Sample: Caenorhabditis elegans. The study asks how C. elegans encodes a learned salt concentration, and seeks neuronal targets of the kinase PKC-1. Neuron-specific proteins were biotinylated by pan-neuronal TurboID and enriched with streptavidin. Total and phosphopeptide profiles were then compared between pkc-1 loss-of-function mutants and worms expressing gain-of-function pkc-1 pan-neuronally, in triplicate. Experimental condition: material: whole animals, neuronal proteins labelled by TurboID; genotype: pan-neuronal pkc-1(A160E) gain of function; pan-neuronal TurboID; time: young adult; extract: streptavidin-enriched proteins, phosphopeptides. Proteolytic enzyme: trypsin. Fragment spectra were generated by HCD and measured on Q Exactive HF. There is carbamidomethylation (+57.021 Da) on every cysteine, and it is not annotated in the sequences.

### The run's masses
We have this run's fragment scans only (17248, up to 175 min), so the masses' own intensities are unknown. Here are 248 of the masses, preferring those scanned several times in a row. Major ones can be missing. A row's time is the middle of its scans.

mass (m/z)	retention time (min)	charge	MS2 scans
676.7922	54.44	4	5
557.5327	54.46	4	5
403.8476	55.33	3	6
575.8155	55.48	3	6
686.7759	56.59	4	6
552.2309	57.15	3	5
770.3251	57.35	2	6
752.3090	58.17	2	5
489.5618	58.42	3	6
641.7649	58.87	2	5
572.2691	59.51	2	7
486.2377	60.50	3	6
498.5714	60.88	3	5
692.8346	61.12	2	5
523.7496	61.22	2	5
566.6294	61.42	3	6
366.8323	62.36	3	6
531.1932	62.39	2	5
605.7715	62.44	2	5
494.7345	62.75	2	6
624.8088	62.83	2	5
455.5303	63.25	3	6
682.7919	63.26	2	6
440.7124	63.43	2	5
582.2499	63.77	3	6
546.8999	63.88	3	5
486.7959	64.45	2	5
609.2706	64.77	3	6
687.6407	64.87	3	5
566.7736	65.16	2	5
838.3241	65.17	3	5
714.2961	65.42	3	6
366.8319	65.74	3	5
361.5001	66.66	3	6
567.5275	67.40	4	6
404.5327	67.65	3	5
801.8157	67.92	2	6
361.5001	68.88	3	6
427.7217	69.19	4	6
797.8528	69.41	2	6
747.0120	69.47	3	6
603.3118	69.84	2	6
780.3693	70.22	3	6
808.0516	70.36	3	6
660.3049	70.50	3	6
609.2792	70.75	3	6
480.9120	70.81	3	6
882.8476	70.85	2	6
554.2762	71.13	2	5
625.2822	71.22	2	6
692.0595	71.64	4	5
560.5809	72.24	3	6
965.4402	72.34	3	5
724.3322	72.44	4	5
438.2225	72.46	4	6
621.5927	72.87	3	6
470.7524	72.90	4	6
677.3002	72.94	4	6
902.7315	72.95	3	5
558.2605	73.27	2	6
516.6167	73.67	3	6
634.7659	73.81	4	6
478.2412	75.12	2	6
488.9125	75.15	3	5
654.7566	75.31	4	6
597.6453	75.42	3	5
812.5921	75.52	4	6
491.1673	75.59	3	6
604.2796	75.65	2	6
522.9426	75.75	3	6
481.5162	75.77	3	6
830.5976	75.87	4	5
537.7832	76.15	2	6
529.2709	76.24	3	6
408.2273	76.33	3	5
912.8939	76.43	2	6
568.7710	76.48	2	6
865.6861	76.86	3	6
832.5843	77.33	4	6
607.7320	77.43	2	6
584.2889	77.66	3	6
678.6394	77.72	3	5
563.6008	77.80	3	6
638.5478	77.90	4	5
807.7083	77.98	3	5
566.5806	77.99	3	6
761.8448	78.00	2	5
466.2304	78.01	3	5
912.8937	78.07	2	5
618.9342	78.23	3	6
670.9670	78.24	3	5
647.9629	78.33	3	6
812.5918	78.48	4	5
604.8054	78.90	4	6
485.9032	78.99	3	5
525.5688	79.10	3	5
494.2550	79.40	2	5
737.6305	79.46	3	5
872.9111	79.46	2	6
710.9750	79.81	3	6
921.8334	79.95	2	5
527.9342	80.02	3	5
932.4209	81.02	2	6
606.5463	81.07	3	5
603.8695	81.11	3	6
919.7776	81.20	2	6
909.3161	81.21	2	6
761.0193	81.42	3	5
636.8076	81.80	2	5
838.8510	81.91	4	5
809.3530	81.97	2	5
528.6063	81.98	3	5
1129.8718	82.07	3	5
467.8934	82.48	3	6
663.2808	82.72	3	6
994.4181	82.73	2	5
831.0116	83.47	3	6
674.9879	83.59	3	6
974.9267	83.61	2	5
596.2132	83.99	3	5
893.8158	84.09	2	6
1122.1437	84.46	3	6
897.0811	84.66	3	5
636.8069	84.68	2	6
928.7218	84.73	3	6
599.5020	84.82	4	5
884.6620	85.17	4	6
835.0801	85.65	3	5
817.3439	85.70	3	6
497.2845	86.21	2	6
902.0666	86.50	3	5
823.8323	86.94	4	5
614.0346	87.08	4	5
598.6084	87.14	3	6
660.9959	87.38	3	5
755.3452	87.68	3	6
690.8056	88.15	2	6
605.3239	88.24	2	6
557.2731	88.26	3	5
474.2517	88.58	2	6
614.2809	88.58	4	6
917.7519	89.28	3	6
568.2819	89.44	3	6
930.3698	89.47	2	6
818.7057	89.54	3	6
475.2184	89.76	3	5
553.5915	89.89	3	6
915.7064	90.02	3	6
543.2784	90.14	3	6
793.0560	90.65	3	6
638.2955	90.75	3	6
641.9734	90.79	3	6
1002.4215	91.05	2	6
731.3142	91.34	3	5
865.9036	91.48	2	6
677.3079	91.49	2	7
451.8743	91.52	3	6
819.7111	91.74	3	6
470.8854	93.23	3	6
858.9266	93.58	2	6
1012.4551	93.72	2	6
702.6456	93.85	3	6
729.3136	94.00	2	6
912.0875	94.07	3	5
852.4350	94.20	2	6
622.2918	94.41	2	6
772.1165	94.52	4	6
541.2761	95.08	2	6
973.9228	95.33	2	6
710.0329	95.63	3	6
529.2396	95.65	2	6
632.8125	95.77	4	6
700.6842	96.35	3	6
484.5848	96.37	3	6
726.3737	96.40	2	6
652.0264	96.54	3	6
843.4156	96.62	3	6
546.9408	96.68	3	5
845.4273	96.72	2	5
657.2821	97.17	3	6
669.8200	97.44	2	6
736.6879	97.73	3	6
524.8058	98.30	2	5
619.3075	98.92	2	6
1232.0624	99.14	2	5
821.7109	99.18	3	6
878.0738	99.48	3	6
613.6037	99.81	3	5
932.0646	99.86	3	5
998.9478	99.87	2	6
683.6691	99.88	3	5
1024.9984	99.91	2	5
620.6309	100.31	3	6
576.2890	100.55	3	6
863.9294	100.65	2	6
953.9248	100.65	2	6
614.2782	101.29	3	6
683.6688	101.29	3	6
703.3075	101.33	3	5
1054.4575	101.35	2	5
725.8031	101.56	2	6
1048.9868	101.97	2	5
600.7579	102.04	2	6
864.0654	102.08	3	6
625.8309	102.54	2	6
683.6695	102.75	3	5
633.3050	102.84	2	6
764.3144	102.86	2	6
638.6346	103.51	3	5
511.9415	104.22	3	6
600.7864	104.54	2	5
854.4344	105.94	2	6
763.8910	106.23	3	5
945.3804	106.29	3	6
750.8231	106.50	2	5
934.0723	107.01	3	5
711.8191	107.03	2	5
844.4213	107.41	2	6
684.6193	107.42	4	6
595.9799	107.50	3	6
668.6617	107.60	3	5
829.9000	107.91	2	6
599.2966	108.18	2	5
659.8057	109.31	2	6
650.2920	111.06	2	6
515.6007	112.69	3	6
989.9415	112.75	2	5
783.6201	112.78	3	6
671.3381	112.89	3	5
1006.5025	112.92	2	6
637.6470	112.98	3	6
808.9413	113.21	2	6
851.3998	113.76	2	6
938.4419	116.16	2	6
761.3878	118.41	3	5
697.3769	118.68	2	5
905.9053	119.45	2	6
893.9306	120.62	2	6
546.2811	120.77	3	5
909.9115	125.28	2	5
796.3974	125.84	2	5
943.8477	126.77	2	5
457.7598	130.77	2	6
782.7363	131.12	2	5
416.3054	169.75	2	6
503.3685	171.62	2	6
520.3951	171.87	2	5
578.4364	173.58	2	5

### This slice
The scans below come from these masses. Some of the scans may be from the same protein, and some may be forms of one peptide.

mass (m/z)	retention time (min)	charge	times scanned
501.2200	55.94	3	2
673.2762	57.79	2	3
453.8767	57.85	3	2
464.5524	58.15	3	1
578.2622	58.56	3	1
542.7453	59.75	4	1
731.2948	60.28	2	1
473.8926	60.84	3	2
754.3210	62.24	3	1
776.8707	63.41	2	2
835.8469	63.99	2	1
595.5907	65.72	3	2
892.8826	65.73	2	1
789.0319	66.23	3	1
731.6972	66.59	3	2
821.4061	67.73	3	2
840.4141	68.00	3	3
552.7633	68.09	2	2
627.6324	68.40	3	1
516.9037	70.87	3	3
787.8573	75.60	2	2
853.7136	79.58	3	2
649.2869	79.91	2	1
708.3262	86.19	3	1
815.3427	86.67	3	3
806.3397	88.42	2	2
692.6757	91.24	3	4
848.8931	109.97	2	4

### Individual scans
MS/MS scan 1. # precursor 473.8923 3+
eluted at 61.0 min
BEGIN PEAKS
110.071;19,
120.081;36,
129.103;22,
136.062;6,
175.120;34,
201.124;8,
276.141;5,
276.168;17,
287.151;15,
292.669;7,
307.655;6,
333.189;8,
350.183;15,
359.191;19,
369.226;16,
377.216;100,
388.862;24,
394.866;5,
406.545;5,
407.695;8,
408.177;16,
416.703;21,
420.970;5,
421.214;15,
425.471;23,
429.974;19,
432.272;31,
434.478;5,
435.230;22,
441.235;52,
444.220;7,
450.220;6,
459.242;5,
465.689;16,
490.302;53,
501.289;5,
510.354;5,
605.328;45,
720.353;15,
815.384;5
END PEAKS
Potential peptides:
* FRKS(ph)TDDLTTR (fairly confident)
* FRKST(ph)DDLTTR (doubtful)
Identified fragments, taking the likeliest candidate: y1 (175.12); y2 (276.17); y3 (377.22); y4 (490.30); y5 (605.33); y6 (720.35); b3 (432.27); b6++ (408.18); b7++ (465.69); b2-NH3 (287.15); b4-H3PO4 (501.29); b6-H3PO4++ (359.19); b7-H3PO4++ (416.70); precursor-H3PO4+++ (441.24); imm F (120.08)

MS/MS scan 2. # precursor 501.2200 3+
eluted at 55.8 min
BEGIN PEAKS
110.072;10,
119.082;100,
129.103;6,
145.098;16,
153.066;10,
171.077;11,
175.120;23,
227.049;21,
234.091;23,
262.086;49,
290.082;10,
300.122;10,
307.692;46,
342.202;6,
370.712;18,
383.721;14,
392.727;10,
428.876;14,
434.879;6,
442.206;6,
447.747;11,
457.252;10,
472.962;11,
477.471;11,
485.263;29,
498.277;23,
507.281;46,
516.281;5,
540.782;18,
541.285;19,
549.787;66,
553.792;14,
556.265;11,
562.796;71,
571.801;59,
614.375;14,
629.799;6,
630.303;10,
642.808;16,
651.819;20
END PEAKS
Potential peptides:
* TCETQTS(ph)PSVRR (fairly confident)
Identified fragments: y1 (175.12); y5 (614.38); y5++ (307.69); y9++ (556.27); b2 (262.09); y6-H3PO4++ (342.20); y7-H3PO4++ (392.73); y9-H3PO4++ (507.28); y10-H3PO4++ (571.80); y11-H3PO4++ (651.82); a2 (234.09)

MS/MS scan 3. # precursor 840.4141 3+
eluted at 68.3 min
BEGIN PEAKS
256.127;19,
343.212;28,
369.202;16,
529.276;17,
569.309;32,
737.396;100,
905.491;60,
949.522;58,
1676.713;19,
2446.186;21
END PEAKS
Potential peptides:
* GTAPSKPAPAAPASAATS(ph)PAPAPEAPR (tentative)
* GTAPSKPAPAAPASAAT(ph)SPAPAPEAPR (doubtful)
* GTAPSKPAPAAPAS(ph)AATSPAPAPEAPR (doubtful)
Identified fragments, taking the likeliest candidate: y3 (343.21); y5 (569.31); y7 (737.40); y7++ (369.20); y9 (905.49); b11 (949.52)

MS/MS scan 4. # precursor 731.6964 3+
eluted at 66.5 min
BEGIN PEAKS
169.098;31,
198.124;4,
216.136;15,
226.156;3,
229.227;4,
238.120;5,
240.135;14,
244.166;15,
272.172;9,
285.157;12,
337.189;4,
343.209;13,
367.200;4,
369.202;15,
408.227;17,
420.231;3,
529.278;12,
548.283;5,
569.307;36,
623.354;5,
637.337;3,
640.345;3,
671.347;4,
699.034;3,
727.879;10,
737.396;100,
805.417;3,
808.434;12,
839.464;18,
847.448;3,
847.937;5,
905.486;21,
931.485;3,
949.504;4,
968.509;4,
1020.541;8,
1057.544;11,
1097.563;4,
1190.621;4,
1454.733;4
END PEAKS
Potential peptides:
* SKPAPAAPASAATS(ph)PAPAPEAPR (leaning)
* SKPAPAAPASAAT(ph)SPAPAPEAPR (doubtful)
Identified fragments, taking the likeliest candidate: y2 (272.17); y3 (343.21); y5 (569.31); y5++ (285.16); y6 (640.35); y7 (737.40); y7++ (369.20); y8 (808.43); y9 (905.49); b2 (216.14); b7 (623.35); b11 (949.50); b12 (1020.54); b2-H2O (198.12); b4-NH3 (367.20); b14-H3PO4 (1190.62); precursor-H3PO4+++ (699.03); int. PA (169.10); int. KP (226.16); int. APA (240.14); int. PAPA (337.19); int. PAPAA (408.23)

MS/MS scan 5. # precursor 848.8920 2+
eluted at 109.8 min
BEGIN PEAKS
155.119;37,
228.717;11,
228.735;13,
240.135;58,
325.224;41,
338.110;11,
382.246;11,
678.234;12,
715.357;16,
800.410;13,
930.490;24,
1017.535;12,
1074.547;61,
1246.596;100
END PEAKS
Potential peptides:
* VAS(ph)IGDGSGEVDEILR (fairly confident)
Identified fragments: y8 (930.49); y9 (1017.54); y10 (1074.55); y12 (1246.60); b3 (338.11); b3-H3PO4 (240.14)

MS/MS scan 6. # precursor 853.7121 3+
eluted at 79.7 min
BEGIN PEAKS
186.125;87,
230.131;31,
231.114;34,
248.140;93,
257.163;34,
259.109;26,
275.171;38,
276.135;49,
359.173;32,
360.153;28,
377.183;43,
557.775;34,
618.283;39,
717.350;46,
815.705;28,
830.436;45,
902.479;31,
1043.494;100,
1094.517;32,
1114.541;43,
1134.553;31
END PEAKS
Potential peptides:
* QFTPVCRGS(ph)PSESSEIVNNDQK (tentative)
* QFTPVCRGSPS(ph)ESSEIVNNDQK (doubtful)
* QFTPVCRGSPSES(ph)SEIVNNDQK (doubtful)
* QFTPVCRGSPSESS(ph)EIVNNDQK (doubtful)
Identified fragments, taking the likeliest candidate: y2 (275.17); y5 (618.28); y6 (717.35); y7 (830.44); b2 (276.14); b3 (377.18); y2-H2O (257.16); b2-NH3 (259.11); b3-NH3 (360.15); a2 (248.14)

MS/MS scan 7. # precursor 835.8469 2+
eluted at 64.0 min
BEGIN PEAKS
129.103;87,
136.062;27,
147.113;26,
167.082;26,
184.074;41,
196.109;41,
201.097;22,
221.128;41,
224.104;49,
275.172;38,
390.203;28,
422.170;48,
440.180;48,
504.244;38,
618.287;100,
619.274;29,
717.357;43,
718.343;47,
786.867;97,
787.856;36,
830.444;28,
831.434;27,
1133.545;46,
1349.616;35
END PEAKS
Potential peptides:
* GS(ph)PSESSEIVNNDQK (fairly confident)
* GSPS(ph)ESSEIVNNDQK (doubtful)
Identified fragments, taking the likeliest candidate: y1 (147.11); y2 (275.17); y3 (390.20); y4 (504.24); y5 (618.29); y6 (717.36); y7 (830.44); y10 (1133.55); y12 (1349.62); y1-H2O (129.10); b3-H3PO4 (224.10); b5-H3PO4 (440.18); precursor-H3PO4++ (786.87)

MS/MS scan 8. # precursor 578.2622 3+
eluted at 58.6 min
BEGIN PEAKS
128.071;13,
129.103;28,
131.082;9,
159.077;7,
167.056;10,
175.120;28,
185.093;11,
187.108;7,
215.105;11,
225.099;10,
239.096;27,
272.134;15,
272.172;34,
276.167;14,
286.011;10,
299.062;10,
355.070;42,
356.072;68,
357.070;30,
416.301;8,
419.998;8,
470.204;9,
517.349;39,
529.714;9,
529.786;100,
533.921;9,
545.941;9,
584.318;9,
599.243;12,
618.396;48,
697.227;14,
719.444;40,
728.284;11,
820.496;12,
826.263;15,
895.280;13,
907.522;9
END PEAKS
Potential peptides:
* RDS(ph)EEESTTTTLKR (confident)
Identified fragments: y1 (175.12); y3 (416.30); y4 (517.35); y5 (618.40); y6 (719.44); y7 (820.50); y8 (907.52); b2 (272.13); b5 (697.23); b6 (826.26); b4-H3PO4 (470.20); b5-H3PO4 (599.24); b6-H3PO4 (728.28); b7-H2O (895.28)

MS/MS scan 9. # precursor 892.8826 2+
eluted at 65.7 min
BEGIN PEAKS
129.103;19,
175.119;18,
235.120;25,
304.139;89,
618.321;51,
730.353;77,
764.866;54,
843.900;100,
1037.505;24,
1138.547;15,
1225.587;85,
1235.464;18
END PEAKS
Potential peptides:
* SAS(ph)PHSTSGQFPGTSTR (fairly confident)
Identified fragments: y1 (175.12); y6 (618.32); y10 (1037.51); y11 (1138.55); y12 (1225.59); y14++ (730.35); y15-H3PO4++ (764.87); precursor-H3PO4++ (843.90); int. PH (235.12)

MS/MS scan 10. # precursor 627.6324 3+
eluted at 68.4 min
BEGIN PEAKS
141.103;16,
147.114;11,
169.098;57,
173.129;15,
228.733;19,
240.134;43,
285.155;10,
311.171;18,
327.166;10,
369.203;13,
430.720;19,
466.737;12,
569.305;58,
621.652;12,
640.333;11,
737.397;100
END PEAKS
Potential peptides:
* APAAPASAATS(ph)PAPAPEAPR (tentative)
* APAAPASAAT(ph)SPAPAPEAPR (doubtful)
* APAAPAS(ph)AATSPAPAPEAPR (doubtful)
Identified fragments, taking the likeliest candidate: y5 (569.31); y5++ (285.16); y7 (737.40); y7++ (369.20); b2 (169.10); b3 (240.13); b4 (311.17); a2 (141.10); int. APAS (327.17)

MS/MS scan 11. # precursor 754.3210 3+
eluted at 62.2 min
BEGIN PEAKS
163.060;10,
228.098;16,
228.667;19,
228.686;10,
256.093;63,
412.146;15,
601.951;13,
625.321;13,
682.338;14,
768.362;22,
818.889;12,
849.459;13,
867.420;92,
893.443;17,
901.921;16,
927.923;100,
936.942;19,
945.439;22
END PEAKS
Potential peptides:
* GSESS(ph)PTGDDRGGESSQFRPK (fairly confident)
Identified fragments: y7 (849.46); y12++ (682.34); y14++ (768.36); y15++ (818.89); y16++ (867.42); y17-H3PO4++ (901.92); y18-H3PO4++ (945.44); b3-H2O (256.09)

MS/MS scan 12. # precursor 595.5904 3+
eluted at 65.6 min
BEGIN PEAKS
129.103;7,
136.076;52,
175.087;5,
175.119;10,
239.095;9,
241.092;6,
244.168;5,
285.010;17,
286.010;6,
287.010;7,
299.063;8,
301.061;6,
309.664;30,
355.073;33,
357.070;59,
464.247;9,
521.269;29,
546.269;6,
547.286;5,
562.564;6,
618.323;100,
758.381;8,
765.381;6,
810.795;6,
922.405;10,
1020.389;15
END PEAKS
Potential peptides:
* SAS(ph)PHSTSGQFPGTSTR (tentative)
* S(ph)ASPHSTSGQFPGTSTR (doubtful)
* SASPHSTS(ph)GQFPGTSTR (doubtful)
* SASPHS(ph)TSGQFPGTSTR (doubtful)
Identified fragments, taking the likeliest candidate: y1 (175.12); y4 (464.25); y5 (521.27); y6 (618.32); y6++ (309.66); b10 (1020.39); b10-H3PO4 (922.41)

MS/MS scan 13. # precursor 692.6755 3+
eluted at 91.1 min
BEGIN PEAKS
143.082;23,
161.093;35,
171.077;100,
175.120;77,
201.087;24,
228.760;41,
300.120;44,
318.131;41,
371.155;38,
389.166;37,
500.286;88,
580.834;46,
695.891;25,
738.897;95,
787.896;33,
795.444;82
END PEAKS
Potential peptides:
* STEALSQTPLGRPAS(ph)PLDR (fairly confident)
Identified fragments: y1 (175.12); y4 (500.29); y14++ (787.90); b3 (318.13); b4 (389.17); y11-H3PO4++ (580.83); y14-H3PO4++ (738.90); y15-H3PO4++ (795.44); b2-H2O (171.08); b3-H2O (300.12); b4-H2O (371.16); a2 (161.09); int. EA (201.09)

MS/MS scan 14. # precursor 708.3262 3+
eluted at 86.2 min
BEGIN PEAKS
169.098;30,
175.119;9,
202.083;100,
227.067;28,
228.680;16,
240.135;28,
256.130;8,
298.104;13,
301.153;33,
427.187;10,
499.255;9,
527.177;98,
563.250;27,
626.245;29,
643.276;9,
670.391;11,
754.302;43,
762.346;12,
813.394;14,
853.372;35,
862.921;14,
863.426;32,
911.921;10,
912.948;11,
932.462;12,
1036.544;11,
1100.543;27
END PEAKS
Potential peptides:
* SNVVEEDDELRS(ph)PTPLSR (fairly confident)
Identified fragments: y1 (175.12); y6 (670.39); y15++ (911.92); b2 (202.08); b3 (301.15); y14-H3PO4++ (813.39); y14-H2O++ (853.37); y15-H3PO4++ (862.92)

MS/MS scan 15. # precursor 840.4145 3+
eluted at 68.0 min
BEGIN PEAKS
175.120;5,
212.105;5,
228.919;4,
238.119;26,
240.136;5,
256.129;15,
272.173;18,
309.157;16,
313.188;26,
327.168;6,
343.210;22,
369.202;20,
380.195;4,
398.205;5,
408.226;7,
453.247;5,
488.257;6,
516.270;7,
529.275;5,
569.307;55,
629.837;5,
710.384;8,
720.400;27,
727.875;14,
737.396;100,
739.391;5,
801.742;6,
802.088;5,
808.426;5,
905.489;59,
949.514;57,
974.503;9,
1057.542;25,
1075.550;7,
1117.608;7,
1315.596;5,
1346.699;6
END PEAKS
Potential peptides:
* GTAPSKPAPAAPASAATS(ph)PAPAPEAPR (fairly confident)
Identified fragments: y1 (175.12); y2 (272.17); y3 (343.21); y5 (569.31); y7 (737.40); y7++ (369.20); y8 (808.43); y9 (905.49); y9++ (453.25); y13 (1315.60); b4 (327.17); b8 (710.38); b11 (949.51); b13 (1117.61); b16 (1346.70); y10-H3PO4 (974.50); y11-H3PO4 (1075.55); b3-H2O (212.11); b4-H2O (309.16); int. APS-H2O (238.12); int. APA (240.14); int. APS (256.13); int. PSK (313.19); int. PASAA (398.21); int. PAPAA (408.23)

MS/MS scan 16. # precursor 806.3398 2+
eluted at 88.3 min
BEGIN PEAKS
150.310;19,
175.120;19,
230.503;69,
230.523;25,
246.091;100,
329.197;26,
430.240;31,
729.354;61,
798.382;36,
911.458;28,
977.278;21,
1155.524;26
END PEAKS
Potential peptides:
* MNIDEIS(ph)PSDTPGR (confident)
Identified fragments: y1 (175.12); y3 (329.20); y4 (430.24); y7 (729.35); b2 (246.09); y8-H3PO4 (798.38); y9-H3PO4 (911.46); y11-H3PO4 (1155.52)

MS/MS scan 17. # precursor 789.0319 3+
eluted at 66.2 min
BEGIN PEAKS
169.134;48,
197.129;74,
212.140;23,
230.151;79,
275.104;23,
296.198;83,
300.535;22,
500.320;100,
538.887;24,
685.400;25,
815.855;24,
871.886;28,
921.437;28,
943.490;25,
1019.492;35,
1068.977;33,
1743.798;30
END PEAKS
Potential peptides:
* TKPVVLT(ph)DDDEEEENAPQKK (fairly confident)
Identified fragments: y4 (500.32); y6 (685.40); y8 (943.49); b2 (230.15); y15-H3PO4++ (871.89); y16-H3PO4++ (921.44); y18-H3PO4++ (1019.49); b2-H2O (212.14); int. PV-CO (169.13); int. PV (197.13); int. PVV (296.20)

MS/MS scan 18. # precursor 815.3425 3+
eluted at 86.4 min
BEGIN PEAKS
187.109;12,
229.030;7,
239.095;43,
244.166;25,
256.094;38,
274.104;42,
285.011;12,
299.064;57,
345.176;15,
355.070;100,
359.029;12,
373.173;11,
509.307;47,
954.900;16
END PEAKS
Potential peptides:
* ASDVYGDEEDS(ph)PKDFAEPPAPK (tentative)
Identified fragments: y2 (244.17); y5 (509.31); y17++ (954.90); b3 (274.10); b4 (373.17); b3-H2O (256.09); a4 (345.18)

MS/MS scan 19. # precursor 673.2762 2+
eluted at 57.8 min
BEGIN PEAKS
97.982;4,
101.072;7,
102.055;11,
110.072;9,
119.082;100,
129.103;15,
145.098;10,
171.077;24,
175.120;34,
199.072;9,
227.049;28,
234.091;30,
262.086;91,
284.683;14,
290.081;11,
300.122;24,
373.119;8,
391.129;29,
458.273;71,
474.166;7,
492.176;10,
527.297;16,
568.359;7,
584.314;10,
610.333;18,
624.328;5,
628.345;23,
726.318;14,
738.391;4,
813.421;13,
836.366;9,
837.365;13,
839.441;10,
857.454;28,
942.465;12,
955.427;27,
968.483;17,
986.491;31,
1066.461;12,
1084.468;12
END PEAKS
Against scan 2, the neutral mass is about 156.10 Da lighter. Recurring here: scan 2's b2 and y1. Shifted by that mass: that scan's y5 to 458.27 (y4 here).
Potential peptides:
* TCETQTS(ph)PSVR (confident)
Identified fragments: y1 (175.12); y4 (458.27); y6 (726.32); y8 (955.43); y9 (1084.47); b2 (262.09); b3 (391.13); b4 (492.18); y5-H3PO4 (527.30); y6-H3PO4 (628.35); y7-H2O (836.37); y8-H3PO4 (857.45); y9-H3PO4 (986.49); y9-H2O (1066.46); b3-H2O (373.12); b4-H2O (474.17); a2 (234.09); int. CE (290.08); imm Q (101.07); imm E (102.06)

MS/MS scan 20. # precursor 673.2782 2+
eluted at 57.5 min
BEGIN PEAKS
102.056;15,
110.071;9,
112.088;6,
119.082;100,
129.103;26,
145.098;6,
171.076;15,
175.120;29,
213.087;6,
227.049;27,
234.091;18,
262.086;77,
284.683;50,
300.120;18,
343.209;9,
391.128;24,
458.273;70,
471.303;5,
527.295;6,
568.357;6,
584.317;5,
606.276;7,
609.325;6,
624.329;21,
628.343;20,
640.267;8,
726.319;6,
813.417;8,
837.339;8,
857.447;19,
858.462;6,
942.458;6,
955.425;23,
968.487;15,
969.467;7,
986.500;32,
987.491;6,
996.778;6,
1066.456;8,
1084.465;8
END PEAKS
Same precursor as scan 19 and at about the same time. Recurring here: scan 19's b2, b3, y1, y4, y6, y8 and y9.
Potential peptides:
* TCETQTS(ph)PSVR (fairly confident)
Identified fragments: y1 (175.12); y4 (458.27); y6 (726.32); y8 (955.43); y9 (1084.47); b2 (262.09); b3 (391.13); y3-H2O (343.21); y5-H3PO4 (527.30); y6-H3PO4 (628.34); y8-H3PO4 (857.45); y9-H3PO4 (986.50); y9-H2O (1066.46); a2 (234.09); imm E (102.06); imm R-NH3 (112.09)

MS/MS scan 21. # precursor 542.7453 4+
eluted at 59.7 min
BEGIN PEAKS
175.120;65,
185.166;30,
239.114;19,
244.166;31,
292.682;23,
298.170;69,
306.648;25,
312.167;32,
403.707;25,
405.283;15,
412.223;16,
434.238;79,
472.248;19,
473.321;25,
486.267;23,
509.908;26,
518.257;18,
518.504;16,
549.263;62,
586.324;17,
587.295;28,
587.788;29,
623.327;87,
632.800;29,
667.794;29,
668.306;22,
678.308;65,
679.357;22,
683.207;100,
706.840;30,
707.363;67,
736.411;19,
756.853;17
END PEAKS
Potential peptides:
* RLESHLSQES(ph)DKEDTSAR (fairly confident)
* RLESHLS(ph)QESDKEDTSAR (doubtful)
Identified fragments, taking the likeliest candidate: y1 (175.12); y4 (434.24); y5 (549.26); y6 (678.31); y7++ (403.71); b4 (486.27); b5 (623.33); b5++ (312.17); b6 (736.41); b7++ (412.22); y12-H3PO4++ (667.79); b11-H3PO4++ (632.80); precursor-H3PO4++++ (518.26); precursor-H3PO4++++ M+1 (518.50)

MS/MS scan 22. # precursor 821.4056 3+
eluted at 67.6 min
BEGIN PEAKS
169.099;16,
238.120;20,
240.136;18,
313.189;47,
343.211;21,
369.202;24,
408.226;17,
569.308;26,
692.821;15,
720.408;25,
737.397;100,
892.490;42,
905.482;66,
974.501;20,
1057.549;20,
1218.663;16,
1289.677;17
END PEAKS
Relative to scan 15, this peptide measures about 57.03 Da lighter. The peaks in common include scan 15's y3, y5, y7, y7++ and y9. Shifted by that mass: scan 15's b11 to 892.49 (b10 here), b16 to 1289.68 (b15 here).
Potential peptides:
* TAPSKPAPAAPASAATS(ph)PAPAPEAPR (fairly confident)
Identified fragments: y3 (343.21); y5 (569.31); y7 (737.40); y7++ (369.20); y9 (905.48); b10 (892.49); b14 (1218.66); b15 (1289.68); y10-H3PO4 (974.50); y14-H2O++ (692.82); int. AP (169.10); int. APA (240.14); int. PSK (313.19); int. PAPAA (408.23)

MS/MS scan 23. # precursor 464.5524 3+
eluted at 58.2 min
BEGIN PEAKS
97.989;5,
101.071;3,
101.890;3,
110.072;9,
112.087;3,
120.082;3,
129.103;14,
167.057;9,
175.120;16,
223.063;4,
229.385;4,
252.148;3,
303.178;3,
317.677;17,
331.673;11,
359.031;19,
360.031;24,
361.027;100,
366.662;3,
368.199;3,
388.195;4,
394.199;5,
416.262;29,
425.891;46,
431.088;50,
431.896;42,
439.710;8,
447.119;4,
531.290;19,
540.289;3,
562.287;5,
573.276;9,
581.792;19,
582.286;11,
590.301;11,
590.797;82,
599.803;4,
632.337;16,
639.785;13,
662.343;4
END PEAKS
Potential peptides:
* IGERS(ph)HTDLQR (confident)
Identified fragments: y1 (175.12); y2 (303.18); y3 (416.26); y4 (531.29); y5 (632.34); y10++ (639.79); y9-H3PO4++ (562.29); y10-H3PO4++ (590.80); b6-H3PO4 (662.34); b6-H3PO4++ (331.67); b8-H3PO4++ (439.71); precursor-H3PO4+++ (431.90); imm Q (101.07); imm H (110.07); imm R-NH3 (112.09)

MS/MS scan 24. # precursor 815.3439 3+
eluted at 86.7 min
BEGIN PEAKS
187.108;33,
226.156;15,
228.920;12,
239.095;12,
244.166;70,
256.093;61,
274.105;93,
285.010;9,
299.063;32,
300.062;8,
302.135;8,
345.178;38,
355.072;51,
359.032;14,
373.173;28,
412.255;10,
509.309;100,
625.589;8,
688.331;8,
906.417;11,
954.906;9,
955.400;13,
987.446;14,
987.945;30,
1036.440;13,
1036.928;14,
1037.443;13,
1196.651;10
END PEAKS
Potential peptides:
* ASDVYGDEEDS(ph)PKDFAEPPAPK (fairly confident)
Identified fragments: y2 (244.17); y4 (412.26); y5 (509.31); y11 (1196.65); y17++ (954.91); y18++ (1036.44); b3 (274.11); b4 (373.17); y2-H2O (226.16); y18-H3PO4++ (987.45); b3-H2O (256.09); a4 (345.18); int. SDV (302.14); int. PKDFAE (688.33); y17++ M+1 (955.40); y18-H3PO4++ M+1 (987.95)

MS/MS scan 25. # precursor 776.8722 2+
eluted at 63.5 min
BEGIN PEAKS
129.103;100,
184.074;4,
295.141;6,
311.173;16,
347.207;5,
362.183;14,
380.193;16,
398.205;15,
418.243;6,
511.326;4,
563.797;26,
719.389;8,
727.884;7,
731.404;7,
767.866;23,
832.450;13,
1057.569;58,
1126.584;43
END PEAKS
Potential peptides:
* EAKS(ph)PQTAEIAATR (fairly confident)
Identified fragments: y3 (347.21); y4 (418.24); y7 (731.40); y8 (832.45); y10 (1057.57); y11-H3PO4 (1126.58); y11-H3PO4++ (563.80); b3-H2O (311.17); b4-H3PO4 (398.21); precursor-H3PO4++ (727.88); precursor-H2O++ (767.87)

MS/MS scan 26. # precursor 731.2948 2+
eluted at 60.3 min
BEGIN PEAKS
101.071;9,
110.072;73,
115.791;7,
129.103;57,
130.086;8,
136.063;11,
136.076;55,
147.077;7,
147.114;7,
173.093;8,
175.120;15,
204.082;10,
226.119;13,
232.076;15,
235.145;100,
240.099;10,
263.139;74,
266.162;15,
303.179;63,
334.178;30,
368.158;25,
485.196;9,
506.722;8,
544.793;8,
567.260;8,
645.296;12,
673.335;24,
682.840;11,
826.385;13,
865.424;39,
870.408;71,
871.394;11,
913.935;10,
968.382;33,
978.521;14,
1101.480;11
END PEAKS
Potential peptides:
* YVACPQTS(ph)GDQR (tentative)
* YVACPQT(ph)SGDQR (tentative)
Identified fragments, taking the likeliest candidate: y1 (175.12); y2 (303.18); y8 (968.38); b2 (263.14); b3 (334.18); y6-H3PO4 (645.30); y8-H3PO4 (870.41); y10-H3PO4 (1101.48); a2 (235.15); int. AC-CO (204.08); int. PQ (226.12); int. AC (232.08); imm Q (101.07); imm Y (136.08)

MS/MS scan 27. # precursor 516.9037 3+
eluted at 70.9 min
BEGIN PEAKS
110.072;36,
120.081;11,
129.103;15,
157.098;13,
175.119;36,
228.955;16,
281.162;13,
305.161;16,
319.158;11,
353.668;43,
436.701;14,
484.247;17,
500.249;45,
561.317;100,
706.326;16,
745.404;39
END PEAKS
Potential peptides:
* RLDDHS(ph)PSPAAFR (fairly confident)
Identified fragments: y1 (175.12); y5 (561.32); y5++ (281.16); y7 (745.40); b4 (500.25); b5++ (319.16); y2-NH3 (305.16); b6-H3PO4 (706.33); b6-H3PO4++ (353.67); precursor-H3PO4+++ (484.25); imm H (110.07); imm F (120.08)

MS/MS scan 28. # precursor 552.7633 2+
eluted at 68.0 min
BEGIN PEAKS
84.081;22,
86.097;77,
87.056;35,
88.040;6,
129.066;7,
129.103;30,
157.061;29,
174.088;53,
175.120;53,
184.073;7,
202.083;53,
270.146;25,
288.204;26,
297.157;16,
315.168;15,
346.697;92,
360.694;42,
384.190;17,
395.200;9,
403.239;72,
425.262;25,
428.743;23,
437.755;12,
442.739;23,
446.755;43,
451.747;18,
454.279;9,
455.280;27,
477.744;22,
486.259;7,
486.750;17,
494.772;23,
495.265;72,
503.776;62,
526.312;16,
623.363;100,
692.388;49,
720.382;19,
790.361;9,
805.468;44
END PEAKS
Potential peptides:
* NSLS(ph)PTHLR (confident)
Identified fragments: y1 (175.12); y2 (288.20); y3 (425.26); y4 (526.31); y5 (623.36); y6 (790.36); b2 (202.08); b3 (315.17); y6-H3PO4 (692.39); y6-H3PO4++ (346.70); y7-H3PO4 (805.47); y7-H3PO4++ (403.24); y8-H3PO4++ (446.76); b2-H2O (184.07); b3-H2O (297.16); b4-H3PO4 (384.19); a1 (87.06); a2 (174.09); precursor-H3PO4++ (503.78); imm L/I (86.10)

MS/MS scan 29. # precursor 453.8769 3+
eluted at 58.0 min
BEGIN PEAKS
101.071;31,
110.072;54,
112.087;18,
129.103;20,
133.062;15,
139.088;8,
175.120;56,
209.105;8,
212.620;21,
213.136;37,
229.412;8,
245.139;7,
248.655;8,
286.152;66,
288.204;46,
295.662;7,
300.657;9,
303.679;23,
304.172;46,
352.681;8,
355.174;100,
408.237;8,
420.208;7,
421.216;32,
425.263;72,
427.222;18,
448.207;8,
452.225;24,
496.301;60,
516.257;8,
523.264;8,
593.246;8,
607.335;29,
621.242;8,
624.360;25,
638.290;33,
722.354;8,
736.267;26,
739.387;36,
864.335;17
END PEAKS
Potential peptides:
* RES(ph)PADQAHIR (confident)
Identified fragments: y1 (175.12); y2 (288.20); y3 (425.26); y3++ (213.14); y4 (496.30); y4++ (248.66); y5 (624.36); y6 (739.39); b2 (286.15); b5 (621.24); b6 (736.27); b7 (864.34); y3-NH3 (408.24); y5-NH3 (607.34); y5-NH3++ (304.17); y6-NH3 (722.35); b3-H3PO4 (355.17); b4-H3PO4 (452.23); b5-H3PO4 (523.26); b6-H3PO4 (638.29); a5 (593.25); precursor-H3PO4+++ (421.22); precursor-NH3+++ (448.21); int. AH (209.11); imm Q (101.07); imm H (110.07); imm R-NH3 (112.09)

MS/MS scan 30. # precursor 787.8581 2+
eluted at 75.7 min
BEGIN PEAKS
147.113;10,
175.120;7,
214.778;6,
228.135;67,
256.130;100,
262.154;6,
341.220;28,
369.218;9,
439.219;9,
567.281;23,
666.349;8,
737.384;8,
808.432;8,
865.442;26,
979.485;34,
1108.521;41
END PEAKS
Potential peptides:
* SS(ph)VIENGAAVQYEK (leaning)
* S(ph)SVIENGAAVQYEK (doubtful)
Identified fragments, taking the likeliest candidate: y1 (147.11); y3 (439.22); y4 (567.28); y5 (666.35); y6 (737.38); y8 (865.44); y9 (979.49); y10 (1108.52); b3-H3PO4 (256.13); b4-H3PO4 (369.22); int. VQ (228.14)

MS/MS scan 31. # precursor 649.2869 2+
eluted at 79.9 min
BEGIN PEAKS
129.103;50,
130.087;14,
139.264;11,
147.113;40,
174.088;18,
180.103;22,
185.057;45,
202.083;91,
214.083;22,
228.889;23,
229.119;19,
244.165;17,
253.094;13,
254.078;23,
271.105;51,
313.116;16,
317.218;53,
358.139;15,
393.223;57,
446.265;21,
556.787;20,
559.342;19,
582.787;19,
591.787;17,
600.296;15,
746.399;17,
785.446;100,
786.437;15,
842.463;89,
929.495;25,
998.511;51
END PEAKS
Potential peptides:
* SNS(ph)SGPEIEGLK (confident)
Identified fragments: y1 (147.11); y3 (317.22); y4 (446.27); y5 (559.34); y7 (785.45); y7++ (393.22); y8 (842.46); y9 (929.50); b2 (202.08); y1-H2O (129.10); y1-NH3 (130.09); y10-H3PO4 (998.51); y11-H3PO4++ (556.79); b2-NH3 (185.06); b3-H3PO4 (271.11); b4-H3PO4 (358.14); a2 (174.09); precursor-H3PO4++ (600.30)

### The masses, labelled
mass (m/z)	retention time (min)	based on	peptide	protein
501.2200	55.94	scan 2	TCETQTS(ph)PSVRR	WW domain-containing protein (G4SNJ8)
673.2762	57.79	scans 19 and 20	TCETQTS(ph)PSVR	WW domain-containing protein (G4SNJ8)
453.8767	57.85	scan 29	RES(ph)PADQAHIR	ajm-1
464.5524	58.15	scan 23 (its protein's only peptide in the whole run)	IGERS(ph)HTDLQR	nhx-4 (rests on one peptide)
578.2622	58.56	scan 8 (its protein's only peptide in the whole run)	RDS(ph)EEESTTTTLKR	lim-8 (rests on one peptide)
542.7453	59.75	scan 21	RLESHLSQES(ph)DKEDTSAR (site uncertain)	mrp-2
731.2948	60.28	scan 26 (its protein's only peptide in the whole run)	YVACPQTS(ph)GDQR (site uncertain)	camt-1 (rests on one peptide)
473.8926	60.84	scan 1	FRKS(ph)TDDLTTR (site uncertain)	ajm-1
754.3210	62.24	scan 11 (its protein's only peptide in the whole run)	GSESS(ph)PTGDDRGGESSQFRPK	glb-16 (rests on one peptide)
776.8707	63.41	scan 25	EAKS(ph)PQTAEIAATR	srpa-72
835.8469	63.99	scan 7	GS(ph)PSESSEIVNNDQK (site uncertain)	hsp-16.1
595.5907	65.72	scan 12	SAS(ph)PHSTSGQFPGTSTR (site uncertain)	DUF4210 domain-containing protein (Q17412)
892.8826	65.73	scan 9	SAS(ph)PHSTSGQFPGTSTR	DUF4210 domain-containing protein (Q17412)
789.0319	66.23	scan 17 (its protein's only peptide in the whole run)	TKPVVLT(ph)DDDEEEENAPQKK	rfc-1 (rests on one peptide)
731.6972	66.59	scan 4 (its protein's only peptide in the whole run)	SKPAPAAPASAATS(ph)PAPAPEAPR (site uncertain)	maph-1.1 (rests on one peptide)
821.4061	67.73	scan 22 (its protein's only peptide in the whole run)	TAPSKPAPAAPASAATS(ph)PAPAPEAPR	maph-1.1 (rests on one peptide)
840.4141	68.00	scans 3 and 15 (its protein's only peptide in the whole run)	GTAPSKPAPAAPASAATS(ph)PAPAPEAPR	maph-1.1 (rests on one peptide)
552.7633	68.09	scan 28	NSLS(ph)PTHLR	rgs-6
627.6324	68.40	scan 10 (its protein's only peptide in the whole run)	APAAPASAATS(ph)PAPAPEAPR (site uncertain)	maph-1.1 (rests on one peptide)
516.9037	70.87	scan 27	RLDDHS(ph)PSPAAFR	eelo-1
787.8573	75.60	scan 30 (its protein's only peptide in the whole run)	SS(ph)VIENGAAVQYEK (site uncertain)	maph-1.1 (rests on one peptide)
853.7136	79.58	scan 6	QFTPVCRGS(ph)PSESSEIVNNDQK (site uncertain)	hsp-16.1
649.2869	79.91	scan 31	SNS(ph)SGPEIEGLK	rhgf-2
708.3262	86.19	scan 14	SNVVEEDDELRS(ph)PTPLSR	DUF4210 domain-containing protein (Q17412)
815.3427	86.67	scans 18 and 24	ASDVYGDEEDS(ph)PKDFAEPPAPK	eelo-1
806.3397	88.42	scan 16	MNIDEIS(ph)PSDTPGR	eelo-1
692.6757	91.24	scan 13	STEALSQTPLGRPAS(ph)PLDR	ajm-1
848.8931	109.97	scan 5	VAS(ph)IGDGSGEVDEILR	mrp-2

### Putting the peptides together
- Scans 1, 13 and 29: 3 peptides of Apical junction molecule ajm-1 (ajm-1, A0A1C3NSL9). These scans cover residues 377-395, 1036-1046 and 1147-1157 of its 1644 residues.
- Scans 2, 19 and 20: 2 peptides of WW domain-containing protein (CELE_Y92H12BM.1, G4SNJ8). These scans cover residues 125-136 of its 186 residues.
- Scans 4, 10, 15, 22 and 30: 5 peptides of Microtubule-associated protein homolog maph-1.1 (maph-1.1, P91859). These scans cover residues 353-379 and 697-710 of its 878 residues. Scan 3 may belong here too.
- Scans 5 and 21: 2 peptides of ABC-type glutathione-S-conjugate transporter (mrp-2, Q94137). These scans cover residues 851-866 and 878-895 of its 1525 residues.
- Scans 6 and 7: 2 peptides of Heat shock protein Hsp-16.1/Hsp-16.11 (hsp-16.1, P34696). These scans cover residues 28-49 of its 145 residues.
- Scans 9, 12 and 14: 2 peptides of DUF4210 domain-containing protein (B0001.3, Q17412). These scans cover residues 351-367 and 389-406 of its 591 residues.
- Scans 16, 24 and 27: 3 peptides of Early ELOngation arrest (eelo-1, Q9BKQ7). These scans cover residues 42-76 and 156-169 of its 297 residues. Scan 18 may belong here too.